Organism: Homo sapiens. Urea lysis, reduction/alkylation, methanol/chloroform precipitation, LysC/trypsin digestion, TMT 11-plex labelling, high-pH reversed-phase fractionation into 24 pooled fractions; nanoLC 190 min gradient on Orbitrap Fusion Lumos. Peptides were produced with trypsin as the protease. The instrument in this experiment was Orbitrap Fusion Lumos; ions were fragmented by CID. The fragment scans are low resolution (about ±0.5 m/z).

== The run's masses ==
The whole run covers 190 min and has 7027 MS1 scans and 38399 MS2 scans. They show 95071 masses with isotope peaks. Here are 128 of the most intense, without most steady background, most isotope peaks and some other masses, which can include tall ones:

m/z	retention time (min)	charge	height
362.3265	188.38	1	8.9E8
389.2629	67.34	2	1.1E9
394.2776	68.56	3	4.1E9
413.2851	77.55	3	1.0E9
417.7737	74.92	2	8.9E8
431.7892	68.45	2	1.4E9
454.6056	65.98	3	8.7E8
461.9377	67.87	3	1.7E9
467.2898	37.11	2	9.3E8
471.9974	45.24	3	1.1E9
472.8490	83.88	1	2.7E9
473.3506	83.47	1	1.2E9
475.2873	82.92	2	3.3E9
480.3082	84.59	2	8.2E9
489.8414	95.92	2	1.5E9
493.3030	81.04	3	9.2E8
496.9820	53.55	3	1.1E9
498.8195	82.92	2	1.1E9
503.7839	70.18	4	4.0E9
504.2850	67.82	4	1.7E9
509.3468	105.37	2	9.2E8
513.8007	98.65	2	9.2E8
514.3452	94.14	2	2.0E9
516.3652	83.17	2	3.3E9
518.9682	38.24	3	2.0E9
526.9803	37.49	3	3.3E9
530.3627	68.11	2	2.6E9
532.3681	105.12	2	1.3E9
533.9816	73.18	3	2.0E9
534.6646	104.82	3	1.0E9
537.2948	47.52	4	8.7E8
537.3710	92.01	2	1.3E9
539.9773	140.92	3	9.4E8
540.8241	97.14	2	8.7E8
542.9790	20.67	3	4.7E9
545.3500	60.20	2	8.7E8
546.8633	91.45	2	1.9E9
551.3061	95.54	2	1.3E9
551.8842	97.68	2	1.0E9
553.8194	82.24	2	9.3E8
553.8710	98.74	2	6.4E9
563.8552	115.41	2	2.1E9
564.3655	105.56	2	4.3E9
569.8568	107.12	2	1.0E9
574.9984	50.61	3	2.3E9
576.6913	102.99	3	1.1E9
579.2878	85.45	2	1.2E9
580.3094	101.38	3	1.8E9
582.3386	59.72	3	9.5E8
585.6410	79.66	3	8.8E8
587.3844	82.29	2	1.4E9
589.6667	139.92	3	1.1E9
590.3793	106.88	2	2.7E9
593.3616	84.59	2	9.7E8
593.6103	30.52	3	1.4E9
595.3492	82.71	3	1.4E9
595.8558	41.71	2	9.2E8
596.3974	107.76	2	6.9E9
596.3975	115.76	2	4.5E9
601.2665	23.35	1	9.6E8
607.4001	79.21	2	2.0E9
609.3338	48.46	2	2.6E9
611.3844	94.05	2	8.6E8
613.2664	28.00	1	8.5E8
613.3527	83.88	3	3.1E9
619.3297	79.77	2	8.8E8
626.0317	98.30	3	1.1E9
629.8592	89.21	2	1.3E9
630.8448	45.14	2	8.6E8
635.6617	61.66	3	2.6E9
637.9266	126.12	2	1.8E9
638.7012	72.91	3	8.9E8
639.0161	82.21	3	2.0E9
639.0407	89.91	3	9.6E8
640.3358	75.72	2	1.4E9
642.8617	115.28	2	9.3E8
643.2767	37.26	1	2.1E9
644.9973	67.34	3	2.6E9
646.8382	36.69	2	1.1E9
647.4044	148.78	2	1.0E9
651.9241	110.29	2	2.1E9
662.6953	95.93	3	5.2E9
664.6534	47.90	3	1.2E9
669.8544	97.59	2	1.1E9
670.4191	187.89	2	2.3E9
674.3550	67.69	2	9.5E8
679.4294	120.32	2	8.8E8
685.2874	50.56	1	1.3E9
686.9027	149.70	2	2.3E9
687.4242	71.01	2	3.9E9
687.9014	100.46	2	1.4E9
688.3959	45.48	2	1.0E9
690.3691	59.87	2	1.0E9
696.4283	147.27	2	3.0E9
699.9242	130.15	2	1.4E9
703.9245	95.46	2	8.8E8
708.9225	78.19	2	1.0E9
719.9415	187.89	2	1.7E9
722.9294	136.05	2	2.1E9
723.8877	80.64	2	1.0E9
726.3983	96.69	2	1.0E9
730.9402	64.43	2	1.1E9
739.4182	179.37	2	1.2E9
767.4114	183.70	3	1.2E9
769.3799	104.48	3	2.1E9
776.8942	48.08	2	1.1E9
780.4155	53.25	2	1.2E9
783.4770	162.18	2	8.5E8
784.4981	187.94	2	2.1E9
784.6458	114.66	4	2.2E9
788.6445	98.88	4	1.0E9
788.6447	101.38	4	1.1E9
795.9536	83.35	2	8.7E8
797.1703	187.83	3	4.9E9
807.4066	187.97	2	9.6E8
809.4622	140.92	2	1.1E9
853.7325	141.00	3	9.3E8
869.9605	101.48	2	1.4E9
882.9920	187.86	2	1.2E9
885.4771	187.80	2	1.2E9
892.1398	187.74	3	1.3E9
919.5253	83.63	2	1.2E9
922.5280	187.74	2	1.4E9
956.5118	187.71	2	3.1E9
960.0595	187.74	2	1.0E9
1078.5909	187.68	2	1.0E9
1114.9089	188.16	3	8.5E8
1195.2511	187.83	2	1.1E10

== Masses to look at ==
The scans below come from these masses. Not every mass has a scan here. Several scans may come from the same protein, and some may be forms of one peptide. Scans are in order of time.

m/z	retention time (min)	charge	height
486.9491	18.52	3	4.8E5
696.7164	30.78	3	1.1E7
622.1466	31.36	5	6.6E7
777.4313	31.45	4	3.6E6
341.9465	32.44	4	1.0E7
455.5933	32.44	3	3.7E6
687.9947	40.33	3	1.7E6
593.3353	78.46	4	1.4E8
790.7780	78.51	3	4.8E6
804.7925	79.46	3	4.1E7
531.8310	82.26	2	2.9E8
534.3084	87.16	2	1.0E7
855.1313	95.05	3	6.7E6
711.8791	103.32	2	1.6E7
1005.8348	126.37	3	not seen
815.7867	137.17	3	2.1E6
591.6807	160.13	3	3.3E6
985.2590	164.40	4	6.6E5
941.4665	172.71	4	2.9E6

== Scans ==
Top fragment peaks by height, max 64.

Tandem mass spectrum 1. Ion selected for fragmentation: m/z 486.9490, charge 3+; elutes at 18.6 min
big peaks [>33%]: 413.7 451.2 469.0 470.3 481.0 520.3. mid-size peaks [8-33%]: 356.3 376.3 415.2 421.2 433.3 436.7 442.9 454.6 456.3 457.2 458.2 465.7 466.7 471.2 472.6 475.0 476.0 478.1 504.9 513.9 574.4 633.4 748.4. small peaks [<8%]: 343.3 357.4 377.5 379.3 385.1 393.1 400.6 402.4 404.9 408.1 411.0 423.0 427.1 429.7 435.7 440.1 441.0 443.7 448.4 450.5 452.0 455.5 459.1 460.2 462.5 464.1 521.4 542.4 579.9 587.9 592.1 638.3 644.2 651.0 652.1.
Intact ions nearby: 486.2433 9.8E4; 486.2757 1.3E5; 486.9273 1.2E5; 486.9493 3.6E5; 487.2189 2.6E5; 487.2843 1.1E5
Assignments: 376.3 -> y1 +K[TMT6plex], 433.3 -> y2 +G, 520.3 -> y3 +S, 633.4 -> y4 +L, 748.4 -> y5 +D, 574.4 -> b4, 356.3 -> b5 2+ +H, 413.7 -> b6 2+ +D, 470.3 -> b7 2+ +L, 513.9 -> b8 2+ +S, 504.9 -> b8-H2O 2+, 481.0 -> precursor-H2O 3+, 521.4 -> y3 13C
Peptide candidates: {"[TMT6plex]-ATTAHDLSGK[TMT6plex]": "highly likely, 95%"}
Protein: Double-stranded RNA-specific adenosine deaminase (ADAR, P55265)

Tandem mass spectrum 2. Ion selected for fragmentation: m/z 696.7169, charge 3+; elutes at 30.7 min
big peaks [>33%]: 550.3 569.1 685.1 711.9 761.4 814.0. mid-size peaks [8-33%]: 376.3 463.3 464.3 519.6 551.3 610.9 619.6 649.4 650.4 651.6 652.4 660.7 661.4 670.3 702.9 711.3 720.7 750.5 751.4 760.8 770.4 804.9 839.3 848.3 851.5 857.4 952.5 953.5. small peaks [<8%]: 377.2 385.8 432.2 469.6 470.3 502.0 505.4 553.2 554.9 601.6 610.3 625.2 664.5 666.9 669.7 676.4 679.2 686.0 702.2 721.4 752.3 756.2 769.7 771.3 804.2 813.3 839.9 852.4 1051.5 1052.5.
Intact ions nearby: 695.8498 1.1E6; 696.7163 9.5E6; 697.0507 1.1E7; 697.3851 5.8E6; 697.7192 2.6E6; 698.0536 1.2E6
Assignments: 376.3 -> y1 +K[TMT6plex], 463.3 -> y2 +S, 550.3 -> y3 +S, 649.4 -> y4 +V, 750.5 -> y5 +T, 851.5 -> y6 +T, 952.5 -> y7 +T, 432.2 -> b2 +[TMT6plex]-SD, 770.4 -> b5 +NHS, 385.8 -> b5 2+, 519.6 -> b8 2+ +PAV, 569.1 -> b9 2+ +V, 619.6 -> b10 2+ +T, 670.3 -> b11 2+ +T, 720.7 -> b12 2+ +T, 813.3 -> b14 2+ +VS, 857.4 -> b15 2+ +S, 711.3 -> b12-H2O 2+, 804.9 -> b14-NH3 2+ or b14-H2O 2+, 377.2 -> y1 13C, 464.3 -> y2 13C, 551.3 -> y3 13C, 650.4 -> y4 13C, 771.3 -> b5 13C
Peptide candidates: {"[TMT6plex]-SDNHSPAVVTTTVSSK[TMT6plex]": "almost certain, 99%"}
Protein: Ankyrin repeat domain-containing protein 17 (ANKRD17, O75179)

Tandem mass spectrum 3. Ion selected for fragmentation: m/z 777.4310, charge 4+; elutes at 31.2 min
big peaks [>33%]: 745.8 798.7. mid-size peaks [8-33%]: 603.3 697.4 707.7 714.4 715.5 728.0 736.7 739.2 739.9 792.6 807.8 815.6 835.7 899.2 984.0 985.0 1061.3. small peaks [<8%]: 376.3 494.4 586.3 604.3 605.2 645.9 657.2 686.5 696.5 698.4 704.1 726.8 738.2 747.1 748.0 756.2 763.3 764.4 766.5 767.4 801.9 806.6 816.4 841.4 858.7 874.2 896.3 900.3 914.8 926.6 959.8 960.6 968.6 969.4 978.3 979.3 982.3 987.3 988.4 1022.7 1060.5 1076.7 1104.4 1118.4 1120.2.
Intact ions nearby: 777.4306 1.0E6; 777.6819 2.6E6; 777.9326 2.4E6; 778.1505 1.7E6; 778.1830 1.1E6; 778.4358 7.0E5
Assignments: 376.3 -> y1 +K[TMT6plex], 586.3 -> y3 +PL, 714.4 -> y4 +Q, 926.6 -> y6 +PD, 739.2 -> y9 2+ +PPK[TMT6plex], 707.7 -> y13 3+, 736.7 -> y14 3+ +S, 603.3 -> b3 +[TMT6plex]-EED, 763.3 -> b4 +C[Carbamidomethyl], 987.3 -> b6 +HS, 815.6 -> b10 2+, 728.0 -> b13 3+ +PPK[TMT6plex], 798.7 -> b15 3+ +PD, 696.5 -> y4-H2O, 697.4 -> y4-NH3, 604.3 -> b3 13C, 698.4 -> y4-NH3 13C, 715.5 -> y4 13C, 988.4 -> b6 13C
Peptide candidates: {"[TMT6plex]-EEDC[Carbamidomethyl]HSPTSK[TMT6plex]PPK[TMT6plex]PDQPLK[TMT6plex]": "almost certain, 99%"}
Protein: Eukaryotic translation initiation factor 4B (EIF4B, P23588)

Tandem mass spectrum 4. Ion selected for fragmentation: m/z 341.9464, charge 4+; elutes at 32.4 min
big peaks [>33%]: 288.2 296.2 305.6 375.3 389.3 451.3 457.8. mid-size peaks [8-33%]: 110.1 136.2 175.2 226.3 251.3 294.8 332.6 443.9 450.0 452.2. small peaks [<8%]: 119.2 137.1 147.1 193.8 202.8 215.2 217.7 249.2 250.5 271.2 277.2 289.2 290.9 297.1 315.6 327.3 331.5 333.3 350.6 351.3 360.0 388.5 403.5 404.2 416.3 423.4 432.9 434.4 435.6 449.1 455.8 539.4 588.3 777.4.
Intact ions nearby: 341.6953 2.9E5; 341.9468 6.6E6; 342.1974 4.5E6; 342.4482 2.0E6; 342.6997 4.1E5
Assignments: 175.2 -> y1 +R, 288.2 -> y2 +I, 451.3 -> y3 +Y, 226.3 -> y3 2+, 588.3 -> y4 +H, 294.8 -> y4 2+, 432.9 -> y6 2+ +YL, 327.3 -> y7 3+ +D, 251.3 -> b2 2+ +[TMT6plex]-RD, 332.6 -> b3 2+ +Y, 389.3 -> b4 2+ +L, 457.8 -> b5 2+ +H, 305.6 -> b5 3+, 539.4 -> b6 2+ +Y, 110.1 -> immonium H, 136.2 -> immonium Y, 452.2 -> y3 13C
Peptide candidates: {"[TMT6plex]-RDYLHYIR": "almost certain, 99%"}
Protein: Small ribosomal subunit protein uS17 (RPS11, P62280)

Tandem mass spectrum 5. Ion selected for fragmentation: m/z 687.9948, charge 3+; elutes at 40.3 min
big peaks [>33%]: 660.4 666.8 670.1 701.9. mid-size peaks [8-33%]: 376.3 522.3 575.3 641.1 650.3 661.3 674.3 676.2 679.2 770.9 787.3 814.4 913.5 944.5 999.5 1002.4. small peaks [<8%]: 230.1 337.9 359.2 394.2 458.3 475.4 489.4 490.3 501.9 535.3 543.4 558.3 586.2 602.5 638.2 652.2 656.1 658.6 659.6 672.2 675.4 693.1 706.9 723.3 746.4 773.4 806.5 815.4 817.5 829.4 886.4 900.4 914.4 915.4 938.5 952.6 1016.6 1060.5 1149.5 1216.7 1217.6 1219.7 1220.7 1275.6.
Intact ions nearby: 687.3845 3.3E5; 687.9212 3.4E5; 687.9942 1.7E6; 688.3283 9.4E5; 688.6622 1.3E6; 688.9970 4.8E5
Assignments: 522.3 -> y4, 650.3 -> y5 +Q, 787.3 -> y6 +H, 394.2 -> y6 2+, 915.4 -> y7 +Q, 1002.4 -> y8 +S, 501.9 -> y8 2+, 1149.5 -> y9 +F, 575.3 -> y9 2+, 701.9 -> y12 2+ +PGV, 458.3 -> b2 +[TMT6plex]-PM, 660.4 -> b4 +SD, 814.4 -> b6 +PG, 913.5 -> b7 +V, 1060.5 -> b8 +F, 1275.6 -> b10 +SQ, 706.9 -> b11 2+ +H, 770.9 -> b12 2+ +Q, 806.5 -> b13 2+ +A, 944.5 -> b15 2+ +M[Oxidation]E, 661.3 -> b4 13C, 815.4 -> b6 13C, 914.4 -> b7 13C
Peptide candidates: {"[TMT6plex]-PMSDPGVFSQHQAM[Oxidation]ER": "almost certain, 99%"}
Protein: Ankyrin repeat domain-containing protein 17 (ANKRD17, O75179)

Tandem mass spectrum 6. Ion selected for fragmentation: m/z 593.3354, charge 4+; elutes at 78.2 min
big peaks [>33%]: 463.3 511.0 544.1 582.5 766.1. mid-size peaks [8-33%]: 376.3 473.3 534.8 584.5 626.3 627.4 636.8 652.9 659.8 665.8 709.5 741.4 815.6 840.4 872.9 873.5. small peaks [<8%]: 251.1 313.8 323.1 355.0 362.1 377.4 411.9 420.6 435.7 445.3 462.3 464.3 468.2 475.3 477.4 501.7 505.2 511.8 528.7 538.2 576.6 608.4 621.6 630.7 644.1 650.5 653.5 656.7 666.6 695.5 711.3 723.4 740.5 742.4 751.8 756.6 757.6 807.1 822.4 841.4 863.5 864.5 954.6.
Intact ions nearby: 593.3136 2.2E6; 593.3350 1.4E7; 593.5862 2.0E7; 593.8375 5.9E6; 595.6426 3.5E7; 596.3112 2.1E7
Assignments: 376.3 -> y1 +K[TMT6plex], 463.3 -> y2 +S, 626.3 -> y3 +Y, 313.8 -> y3 2+, 741.4 -> y4 +D, 840.4 -> y5 +V, 477.4 -> y6 2+ +L, 584.5 -> b9 2+, 652.9 -> b10 2+ +H, 709.5 -> b11 2+ +I, 473.3 -> b11 3+, 766.1 -> b12 2+ +L, 511.0 -> b12 3+, 815.6 -> b13 2+ +V, 544.1 -> b13 3+, 872.9 -> b14 2+ +D, 582.5 -> b14 3+, 954.6 -> b15 2+ +Y, 636.8 -> b15 3+, 665.8 -> b16 3+ +S, 723.4 -> y4-H2O, 822.4 -> y5-H2O, 377.4 -> y1 13C, 464.3 -> y2 13C, 742.4 -> y4 13C, 841.4 -> y5 13C
Peptide candidates: {"[TMT6plex]-SLTLNTNHGHILVDYSK[TMT6plex]": "almost certain, 99%"}
Protein: Glucose-6-phosphate isomerase (GPI, P06744)

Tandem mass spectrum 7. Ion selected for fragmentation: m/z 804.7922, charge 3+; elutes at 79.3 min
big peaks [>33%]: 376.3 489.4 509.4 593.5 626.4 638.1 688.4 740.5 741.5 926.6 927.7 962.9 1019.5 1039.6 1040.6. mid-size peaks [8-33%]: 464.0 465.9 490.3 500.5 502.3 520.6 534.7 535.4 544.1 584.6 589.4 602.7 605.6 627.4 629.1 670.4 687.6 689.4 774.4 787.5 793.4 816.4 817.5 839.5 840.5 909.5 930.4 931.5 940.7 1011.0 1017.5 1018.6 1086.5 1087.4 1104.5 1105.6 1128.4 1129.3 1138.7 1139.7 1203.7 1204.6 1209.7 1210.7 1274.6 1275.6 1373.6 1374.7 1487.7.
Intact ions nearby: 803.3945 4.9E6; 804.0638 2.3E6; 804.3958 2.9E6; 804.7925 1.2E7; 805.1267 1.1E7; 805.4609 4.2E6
Assignments: 376.3 -> y1 +K[TMT6plex], 489.4 -> y2 +I, 626.4 -> y3 +H, 740.5 -> y4 +N, 839.5 -> y5 +V, 926.6 -> y6 +S, 1039.6 -> y7 +L, 520.6 -> y7 2+, 1138.7 -> y8 +V, 1209.7 -> y9 +A, 605.6 -> y9 2+, 502.3 -> b3 +[TMT6plex]-NSA, 589.4 -> b4 +S, 688.4 -> b5 +V, 816.4 -> b6 +Q, 930.4 -> b7 +N, 1017.5 -> b8 +S, 509.4 -> b8 2+, 1104.5 -> b9 +S, 1203.7 -> b10 +V, 1274.6 -> b11 +A, 1373.6 -> b12 +V, 687.6 -> b12 2+, 787.5 -> b14 2+ +LS, 962.9 -> b17 2+ +VNH, 1019.5 -> b18 2+ +I, 909.5 -> y6-NH3, 670.4 -> b5-H2O, 1086.5 -> b9-H2O, 593.5 -> b10-H2O 2+, 629.1 -> b11-H2O 2+, 602.7 -> b10 2+ or y15-H2O 3+, 638.1 -> b11 2+ or y16 3+, 490.3 -> y2 13C, 627.4 -> y3 13C, 689.4 -> b5 13C, 741.5 -> y4 13C, 840.5 -> y5 13C, 927.7 -> y6 13C, 1087.4 -> b9-H2O 13C, 1105.6 -> b9 13C, 1275.6 -> b11 13C
Peptide candidates: {"[TMT6plex]-NSASVQNSSVAVLSVNHIK[TMT6plex]": "almost certain, 99%"}
Protein: Ankyrin repeat domain-containing protein 17 (ANKRD17, O75179)

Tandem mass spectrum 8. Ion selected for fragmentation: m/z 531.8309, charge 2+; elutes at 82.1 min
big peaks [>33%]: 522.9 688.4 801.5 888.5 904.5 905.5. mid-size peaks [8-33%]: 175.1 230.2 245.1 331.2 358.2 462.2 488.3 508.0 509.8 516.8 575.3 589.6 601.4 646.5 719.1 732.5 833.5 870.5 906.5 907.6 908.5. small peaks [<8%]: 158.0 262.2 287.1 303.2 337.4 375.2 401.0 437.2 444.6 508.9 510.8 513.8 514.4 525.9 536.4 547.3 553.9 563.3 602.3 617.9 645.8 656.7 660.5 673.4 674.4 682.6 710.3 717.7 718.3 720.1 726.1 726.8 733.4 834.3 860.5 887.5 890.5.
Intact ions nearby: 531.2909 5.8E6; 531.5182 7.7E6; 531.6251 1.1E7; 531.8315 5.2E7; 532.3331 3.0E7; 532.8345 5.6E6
Assignments: 175.1 -> y1 +R, 262.2 -> y2 +S, 375.2 -> y3 +L, 488.3 -> y4 +L, 601.4 -> y5 +L, 732.5 -> y6 +M, 331.2 -> b1 +[TMT6plex]-T, 462.2 -> b2 +M, 575.3 -> b3 +L, 688.4 -> b4 +L, 801.5 -> b5 +L, 888.5 -> b6 +S, 158.0 -> y1-NH3, 358.2 -> y3-NH3, 870.5 -> b6-H2O, 303.2 -> a1, 547.3 -> a3, 660.5 -> a4, 860.5 -> a6, 245.1 -> y2-NH3 or y4 2+, 522.9 -> precursor-H2O 2+, 602.3 -> y5 13C, 733.4 -> y6 13C
Peptide candidates: {"[TMT6plex]-TMLLLSR": "almost certain, 99%"}
Protein: Double-stranded RNA-specific adenosine deaminase (ADAR, P55265)

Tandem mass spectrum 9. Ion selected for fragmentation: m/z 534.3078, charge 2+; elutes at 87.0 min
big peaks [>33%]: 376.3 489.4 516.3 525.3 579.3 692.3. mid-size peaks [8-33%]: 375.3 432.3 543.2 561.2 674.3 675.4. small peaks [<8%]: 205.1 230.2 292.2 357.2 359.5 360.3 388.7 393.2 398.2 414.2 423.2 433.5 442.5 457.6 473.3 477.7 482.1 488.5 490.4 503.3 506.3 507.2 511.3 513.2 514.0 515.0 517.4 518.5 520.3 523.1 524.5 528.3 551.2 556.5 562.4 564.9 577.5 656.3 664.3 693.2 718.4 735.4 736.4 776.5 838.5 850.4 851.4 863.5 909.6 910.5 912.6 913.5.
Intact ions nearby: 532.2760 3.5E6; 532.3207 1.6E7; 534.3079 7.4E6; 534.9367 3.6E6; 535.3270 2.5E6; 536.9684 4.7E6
Assignments: 376.3 -> y1 +K[TMT6plex], 489.4 -> y2 +L, 675.4 -> y3 +W, 776.5 -> y4 +T, 863.5 -> y5 +S, 432.3 -> y5 2+, 393.2 -> b4, 579.3 -> b5 +W, 692.3 -> b6 +L, 375.3 -> b4-H2O, 561.2 -> b5-H2O, 674.3 -> b6-H2O, 551.2 -> a5, 664.3 -> a6, 525.3 -> precursor-H2O 2+, 490.4 -> y2 13C, 562.4 -> b5-H2O 13C, 693.2 -> b6 13C
Peptide candidates: {"GFSTWLK[TMT6plex]": "almost certain, 98%"}
Protein: Moesin (MSN, P26038)

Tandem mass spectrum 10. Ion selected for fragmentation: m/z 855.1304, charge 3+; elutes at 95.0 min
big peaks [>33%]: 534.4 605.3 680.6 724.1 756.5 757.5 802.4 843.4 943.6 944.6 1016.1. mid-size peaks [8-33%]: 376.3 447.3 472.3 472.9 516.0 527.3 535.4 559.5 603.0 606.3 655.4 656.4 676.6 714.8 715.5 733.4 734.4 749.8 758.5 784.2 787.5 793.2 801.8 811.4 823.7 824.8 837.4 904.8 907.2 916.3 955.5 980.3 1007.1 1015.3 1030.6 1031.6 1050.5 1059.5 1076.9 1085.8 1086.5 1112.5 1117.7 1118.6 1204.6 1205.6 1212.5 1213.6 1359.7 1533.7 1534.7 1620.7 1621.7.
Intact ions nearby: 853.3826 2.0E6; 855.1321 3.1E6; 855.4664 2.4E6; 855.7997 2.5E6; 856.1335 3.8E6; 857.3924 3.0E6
Assignments: 376.3 -> y1 +K[TMT6plex], 447.3 -> y2 +A, 534.4 -> y3 +S, 605.3 -> y4 +A, 733.4 -> y5 +Q, 943.6 -> y7 +PI, 472.3 -> y7 2+, 1030.6 -> y8 +S, 516.0 -> y8 2+, 1117.7 -> y9 +S, 559.5 -> y9 2+, 1204.6 -> y10 +S, 603.0 -> y10 2+, 676.6 -> y11 2+ +F, 904.8 -> y16 2+, 955.5 -> y17 2+ +T, 527.3 -> b3 +[TMT6plex]-SPL, 655.4 -> b4 +Q, 756.5 -> b5 +T, 1212.5 -> b10, 1359.7 -> b11 +F, 680.6 -> b11 2+, 724.1 -> b12 2+ +S, 1533.7 -> b13 +S, 1620.7 -> b14 +S, 811.4 -> b14 2+, 916.3 -> b16 2+ +PI, 980.3 -> b17 2+ +Q, 715.5 -> y5-H2O, 907.2 -> b16-H2O 2+, 1085.8 -> b20-H2O 2+, 535.4 -> y3 13C, 606.3 -> y4 13C, 734.4 -> y5 13C, 757.5 -> b5 13C, 944.6 -> y7 13C, 1031.6 -> y8 13C, 1205.6 -> y10 13C, 1213.6 -> b10 13C, 1534.7 -> b13 13C
Peptide candidates: {"[TMT6plex]-SPLQTPSSGQFSSSPIQASAK[TMT6plex]": "almost certain, 99%"}
Protein: Protein aurora borealis (BORA, Q6PGQ7)

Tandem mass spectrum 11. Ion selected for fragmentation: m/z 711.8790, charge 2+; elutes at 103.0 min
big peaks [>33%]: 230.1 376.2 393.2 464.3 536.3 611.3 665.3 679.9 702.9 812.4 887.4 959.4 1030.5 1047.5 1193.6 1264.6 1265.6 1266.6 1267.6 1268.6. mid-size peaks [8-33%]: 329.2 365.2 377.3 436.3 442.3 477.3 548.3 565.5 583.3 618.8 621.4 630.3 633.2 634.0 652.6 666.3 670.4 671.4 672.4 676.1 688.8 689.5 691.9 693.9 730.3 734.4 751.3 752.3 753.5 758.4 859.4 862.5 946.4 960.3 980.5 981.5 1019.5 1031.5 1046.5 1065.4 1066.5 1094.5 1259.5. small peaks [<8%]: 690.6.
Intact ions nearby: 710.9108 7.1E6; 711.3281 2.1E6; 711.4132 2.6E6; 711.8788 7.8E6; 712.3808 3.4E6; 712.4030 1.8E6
Assignments: 376.2 -> y1 +K[TMT6plex], 536.3 -> y2 +C[Carbamidomethyl], 665.3 -> y3 +E, 812.4 -> y4 +F, 959.4 -> y5 +F, 1030.5 -> y6 +A, 393.2 -> b1 +[TMT6plex]-Y, 464.3 -> b2 +A, 611.3 -> b3 +F, 758.4 -> b4 +F, 887.4 -> b5 +E, 1047.5 -> b6 +C[Carbamidomethyl], 365.2 -> a1, 436.3 -> a2, 583.3 -> a3, 730.3 -> a4, 859.4 -> a5, 1019.5 -> a6, 702.9 -> precursor-H2O 2+, 377.3 -> y1 13C, 666.3 -> y3 13C, 960.3 -> y5 13C, 1031.5 -> y6 13C
Peptide candidates: {"[TMT6plex]-YAFFEC[Carbamidomethyl]K[TMT6plex]": "almost certain, 99%"}
Protein: Cytochrome c oxidase assembly factor 5 (COA5, Q86WW8)

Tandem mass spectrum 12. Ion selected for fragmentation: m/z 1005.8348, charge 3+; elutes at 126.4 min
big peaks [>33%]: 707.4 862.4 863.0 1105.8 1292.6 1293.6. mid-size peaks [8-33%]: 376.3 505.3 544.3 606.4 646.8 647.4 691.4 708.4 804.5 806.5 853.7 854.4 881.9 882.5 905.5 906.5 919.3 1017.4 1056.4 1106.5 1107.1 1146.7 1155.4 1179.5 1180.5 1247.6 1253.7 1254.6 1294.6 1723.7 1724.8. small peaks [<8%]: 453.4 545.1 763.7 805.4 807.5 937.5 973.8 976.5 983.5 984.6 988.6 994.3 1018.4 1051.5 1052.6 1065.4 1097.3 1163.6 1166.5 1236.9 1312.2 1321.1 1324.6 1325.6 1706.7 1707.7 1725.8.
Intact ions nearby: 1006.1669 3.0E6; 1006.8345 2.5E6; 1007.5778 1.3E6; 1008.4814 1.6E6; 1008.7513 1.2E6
Assignments: 376.3 -> y1 +K[TMT6plex], 505.3 -> y2 +E, 606.4 -> y3 +T, 707.4 -> y4 +T, 806.5 -> y5 +V, 937.5 -> y6 +M, 1051.5 -> y7 +N, 1166.5 -> y8 +N[Deamidated], 1253.7 -> y9 +S, 1324.6 -> y10 +A, 1723.7 -> y14, 862.4 -> y14 2+, 919.3 -> y15 2+ +I, 1056.4 -> y17 2+ +C[Carbamidomethyl]N, 1106.5 -> y18 2+ +T, 1236.9 -> y20 2+ +FL, 544.3 -> b3 +[TMT6plex]-NAE, 691.4 -> b4 +F, 804.5 -> b5 +L, 905.5 -> b6 +T, 1065.4 -> b7 +C[Carbamidomethyl], 1179.5 -> b8 +N, 1292.6 -> b9 +I, 646.8 -> b9 2+, 881.9 -> b14 2+, 1105.8 -> b18 2+, 1155.4 -> b19 2+ +V, 708.4 -> y4 13C, 805.4 -> b5 13C, 807.5 -> y5 13C, 906.5 -> b6 13C, 1052.6 -> y7 13C, 1180.5 -> b8 13C, 1254.6 -> y9 13C, 1293.6 -> b9 13C, 1325.6 -> y10 13C, 1724.8 -> y14 13C
Peptide candidates: {"[TMT6plex]-NAEFLTC[Carbamidomethyl]NIPTSNASN[Deamidated]NMVTTEK[TMT6plex]": "about even, 55%", "[TMT6plex]-NAEFLTC[Carbamidomethyl]NIPTSNASNN[Deamidated]MVTTEK[TMT6plex]": "about even, 40%"}
Protein: Double-stranded RNA-specific adenosine deaminase (ADAR, P55265)

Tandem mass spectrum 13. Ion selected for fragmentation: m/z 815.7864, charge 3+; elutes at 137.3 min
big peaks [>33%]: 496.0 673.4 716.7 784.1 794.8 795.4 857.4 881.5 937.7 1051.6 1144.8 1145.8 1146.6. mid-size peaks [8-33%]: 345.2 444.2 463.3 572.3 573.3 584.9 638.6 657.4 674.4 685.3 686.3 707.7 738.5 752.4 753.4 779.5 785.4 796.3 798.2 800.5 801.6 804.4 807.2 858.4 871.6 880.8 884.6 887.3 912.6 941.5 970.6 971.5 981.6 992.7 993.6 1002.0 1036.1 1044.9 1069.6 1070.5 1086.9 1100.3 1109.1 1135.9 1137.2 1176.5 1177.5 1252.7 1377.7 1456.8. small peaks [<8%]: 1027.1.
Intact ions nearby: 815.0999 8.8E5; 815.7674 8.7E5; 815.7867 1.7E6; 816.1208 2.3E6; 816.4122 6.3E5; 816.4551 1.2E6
Assignments: none made
Peptide candidates: no peptide assigned

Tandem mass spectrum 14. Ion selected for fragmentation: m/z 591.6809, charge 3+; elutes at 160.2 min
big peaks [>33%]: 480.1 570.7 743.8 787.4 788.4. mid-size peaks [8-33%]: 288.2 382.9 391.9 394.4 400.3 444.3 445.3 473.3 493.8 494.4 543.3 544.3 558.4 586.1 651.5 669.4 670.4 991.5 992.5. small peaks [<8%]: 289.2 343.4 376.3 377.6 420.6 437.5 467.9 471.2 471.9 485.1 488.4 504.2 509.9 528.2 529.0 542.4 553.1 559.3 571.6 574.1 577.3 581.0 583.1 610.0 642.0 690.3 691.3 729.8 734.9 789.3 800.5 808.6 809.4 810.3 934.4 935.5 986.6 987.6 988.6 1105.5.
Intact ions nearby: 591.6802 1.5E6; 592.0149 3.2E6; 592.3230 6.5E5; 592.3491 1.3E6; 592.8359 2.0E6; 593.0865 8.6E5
Assignments: 288.2 -> y2 +IR, 504.2 -> y4 +SE, 690.3 -> y5 +W, 787.4 -> y6 +P, 394.4 -> y6 2+, 934.4 -> y7 +F, 467.9 -> y7 2+, 991.5 -> y8 +G, 669.4 -> b4, 391.9 -> b5 2+ +I, 986.6 -> b7 +GF, 493.8 -> b7 2+, 542.4 -> b8 2+ +P, 743.8 -> b11 2+ +WSE, 382.9 -> b5-H2O 2+
Peptide candidates: {"LTPK[TMT6plex]IGFPWSEIR": "almost certain, 99%"}
Protein: Moesin (MSN, P26038) (or a close relative)

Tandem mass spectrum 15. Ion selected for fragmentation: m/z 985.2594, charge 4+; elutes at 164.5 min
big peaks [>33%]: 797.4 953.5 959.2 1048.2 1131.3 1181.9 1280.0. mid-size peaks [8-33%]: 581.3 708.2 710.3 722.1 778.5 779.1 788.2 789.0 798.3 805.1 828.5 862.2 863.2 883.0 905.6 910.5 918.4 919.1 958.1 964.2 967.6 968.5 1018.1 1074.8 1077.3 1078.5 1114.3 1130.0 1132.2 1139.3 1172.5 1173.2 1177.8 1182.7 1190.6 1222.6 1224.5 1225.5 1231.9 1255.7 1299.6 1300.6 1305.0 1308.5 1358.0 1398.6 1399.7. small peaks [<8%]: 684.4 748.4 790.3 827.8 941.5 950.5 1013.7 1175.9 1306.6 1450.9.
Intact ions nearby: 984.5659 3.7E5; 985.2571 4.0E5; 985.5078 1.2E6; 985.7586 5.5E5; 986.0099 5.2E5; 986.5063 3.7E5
Assignments: 581.3 -> y5, 710.3 -> y6 +E, 797.4 -> y7 +S, 910.5 -> y8 +L, 1224.5 -> y11 +GEQ, 789.0 -> y15 2+, 968.5 -> b6, 1018.1 -> b15 2+, 1074.8 -> b16 2+ +L, 1131.3 -> b17 2+ +L, 1181.9 -> b18 2+ +T, 1280.0 -> b20 2+ +PV, 1450.9 -> b24 2+, 1306.6 -> y12-NH3, 950.5 -> b6-H2O, 684.4 -> a4, 1358.0 -> b22 2+ or y25 2+, 798.3 -> y7 13C, 1225.5 -> y11 13C
Peptide candidates: {"[TMT6plex]-IQLQQQQQQSC[Carbamidomethyl]QHLGLLTPVGVGEQLSEGDYAR": "highly likely, 90%"}
Protein: Ankyrin repeat domain-containing protein 17 (ANKRD17, O75179)

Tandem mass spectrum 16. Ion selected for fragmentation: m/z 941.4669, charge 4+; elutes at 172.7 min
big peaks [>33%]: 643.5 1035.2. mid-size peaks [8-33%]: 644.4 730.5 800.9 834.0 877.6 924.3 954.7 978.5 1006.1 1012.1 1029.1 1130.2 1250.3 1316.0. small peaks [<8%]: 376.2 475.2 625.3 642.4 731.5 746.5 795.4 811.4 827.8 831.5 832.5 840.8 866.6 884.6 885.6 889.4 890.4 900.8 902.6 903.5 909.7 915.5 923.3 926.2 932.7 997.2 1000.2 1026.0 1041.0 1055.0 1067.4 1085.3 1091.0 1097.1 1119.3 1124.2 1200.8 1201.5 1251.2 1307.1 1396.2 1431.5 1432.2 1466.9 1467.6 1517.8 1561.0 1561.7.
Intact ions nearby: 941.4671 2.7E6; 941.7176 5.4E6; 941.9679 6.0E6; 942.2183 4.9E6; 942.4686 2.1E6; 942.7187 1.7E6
Assignments: 376.2 -> y1 +K[TMT6plex], 475.2 -> y2 +V, 643.5 -> y4 +PA, 730.5 -> y5 +S, 831.5 -> y6 +T, 902.6 -> y7 +A, 889.4 -> b6, 1119.3 -> b18 2+, 1200.8 -> b19 2+ +Y, 1250.3 -> b20 2+ +V, 1316.0 -> b21 2+ +M, 1431.5 -> b23 2+ +C[Carbamidomethyl]A, 1466.9 -> b24 2+ +A, 1561.0 -> b26 2+ +TS, 924.3 -> b15-H2O 2+ or b15-NH3 2+, 644.4 -> y4 13C, 731.5 -> y5 13C, 832.5 -> y6 13C, 890.4 -> b6 13C, 903.5 -> y7 13C
Peptide candidates: {"[TMT6plex]-QEDSSLPLDGETEHPPFQYVMC[Carbamidomethyl]AATSPAVK[TMT6plex]": "almost certain, 99%"}
Protein: Upstream-binding protein 1 (UBP1, Q9NZI7)

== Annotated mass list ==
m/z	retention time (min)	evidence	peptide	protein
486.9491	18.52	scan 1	[TMT6plex]-ATTAHDLSGK[TMT6plex]	ADAR
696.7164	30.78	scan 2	[TMT6plex]-SDNHSPAVVTTTVSSK[TMT6plex]	ANKRD17
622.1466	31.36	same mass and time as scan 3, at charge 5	[TMT6plex]-EEDC[Carbamidomethyl]HSPTSK[TMT6plex]PPK[TMT6plex]PDQPLK[TMT6plex]	EIF4B
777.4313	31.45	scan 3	[TMT6plex]-EEDC[Carbamidomethyl]HSPTSK[TMT6plex]PPK[TMT6plex]PDQPLK[TMT6plex]	EIF4B
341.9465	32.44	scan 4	[TMT6plex]-RDYLHYIR	RPS11
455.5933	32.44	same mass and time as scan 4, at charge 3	[TMT6plex]-RDYLHYIR	RPS11
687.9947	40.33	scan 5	[TMT6plex]-PMSDPGVFSQHQAM[Oxidation]ER	ANKRD17
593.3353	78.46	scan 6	[TMT6plex]-SLTLNTNHGHILVDYSK[TMT6plex]	GPI
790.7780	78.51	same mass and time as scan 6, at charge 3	[TMT6plex]-SLTLNTNHGHILVDYSK[TMT6plex]	GPI
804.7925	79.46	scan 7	[TMT6plex]-NSASVQNSSVAVLSVNHIK[TMT6plex]	ANKRD17
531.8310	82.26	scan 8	[TMT6plex]-TMLLLSR	ADAR
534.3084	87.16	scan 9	GFSTWLK[TMT6plex]	MSN
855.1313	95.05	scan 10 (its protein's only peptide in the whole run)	[TMT6plex]-SPLQTPSSGQFSSSPIQASAK[TMT6plex]	BORA (rests on one peptide)
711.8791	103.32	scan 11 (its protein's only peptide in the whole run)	[TMT6plex]-YAFFEC[Carbamidomethyl]K[TMT6plex]	COA5 (rests on one peptide)
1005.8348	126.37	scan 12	[TMT6plex]-NAEFLTC[Carbamidomethyl]NIPTSNASN[Deamidated]NMVTTEK[TMT6plex] (site uncertain)	ADAR
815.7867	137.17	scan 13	unlabelled	-
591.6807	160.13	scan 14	LTPK[TMT6plex]IGFPWSEIR	MSN (or a close relative)
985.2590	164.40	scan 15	[TMT6plex]-IQLQQQQQQSC[Carbamidomethyl]QHLGLLTPVGVGEQLSEGDYAR	ANKRD17
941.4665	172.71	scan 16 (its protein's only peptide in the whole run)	[TMT6plex]-QEDSSLPLDGETEHPPFQYVMC[Carbamidomethyl]AATSPAVK[TMT6plex]	UBP1 (rests on one peptide)

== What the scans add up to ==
- Scans 1, 8 and 12: 3 peptides of Double-stranded RNA-specific adenosine deaminase (ADAR, P55265). These scans cover residues 155-164, 386-408 and 818-824 of its 1226 residues.
- Scans 2, 5, 7 and 15: 4 peptides of Ankyrin repeat domain-containing protein 17 (ANKRD17, O75179). These scans cover residues 896-928, 1635-1650, 2191-2209 and 2487-2502 of its 2603 residues.
- Scans 9 and 14: 2 peptides of Moesin (MSN, P26038). These scans cover residues 54-60 and 234-246 of its 577 residues. 1 of the peptides could also come from a close relative.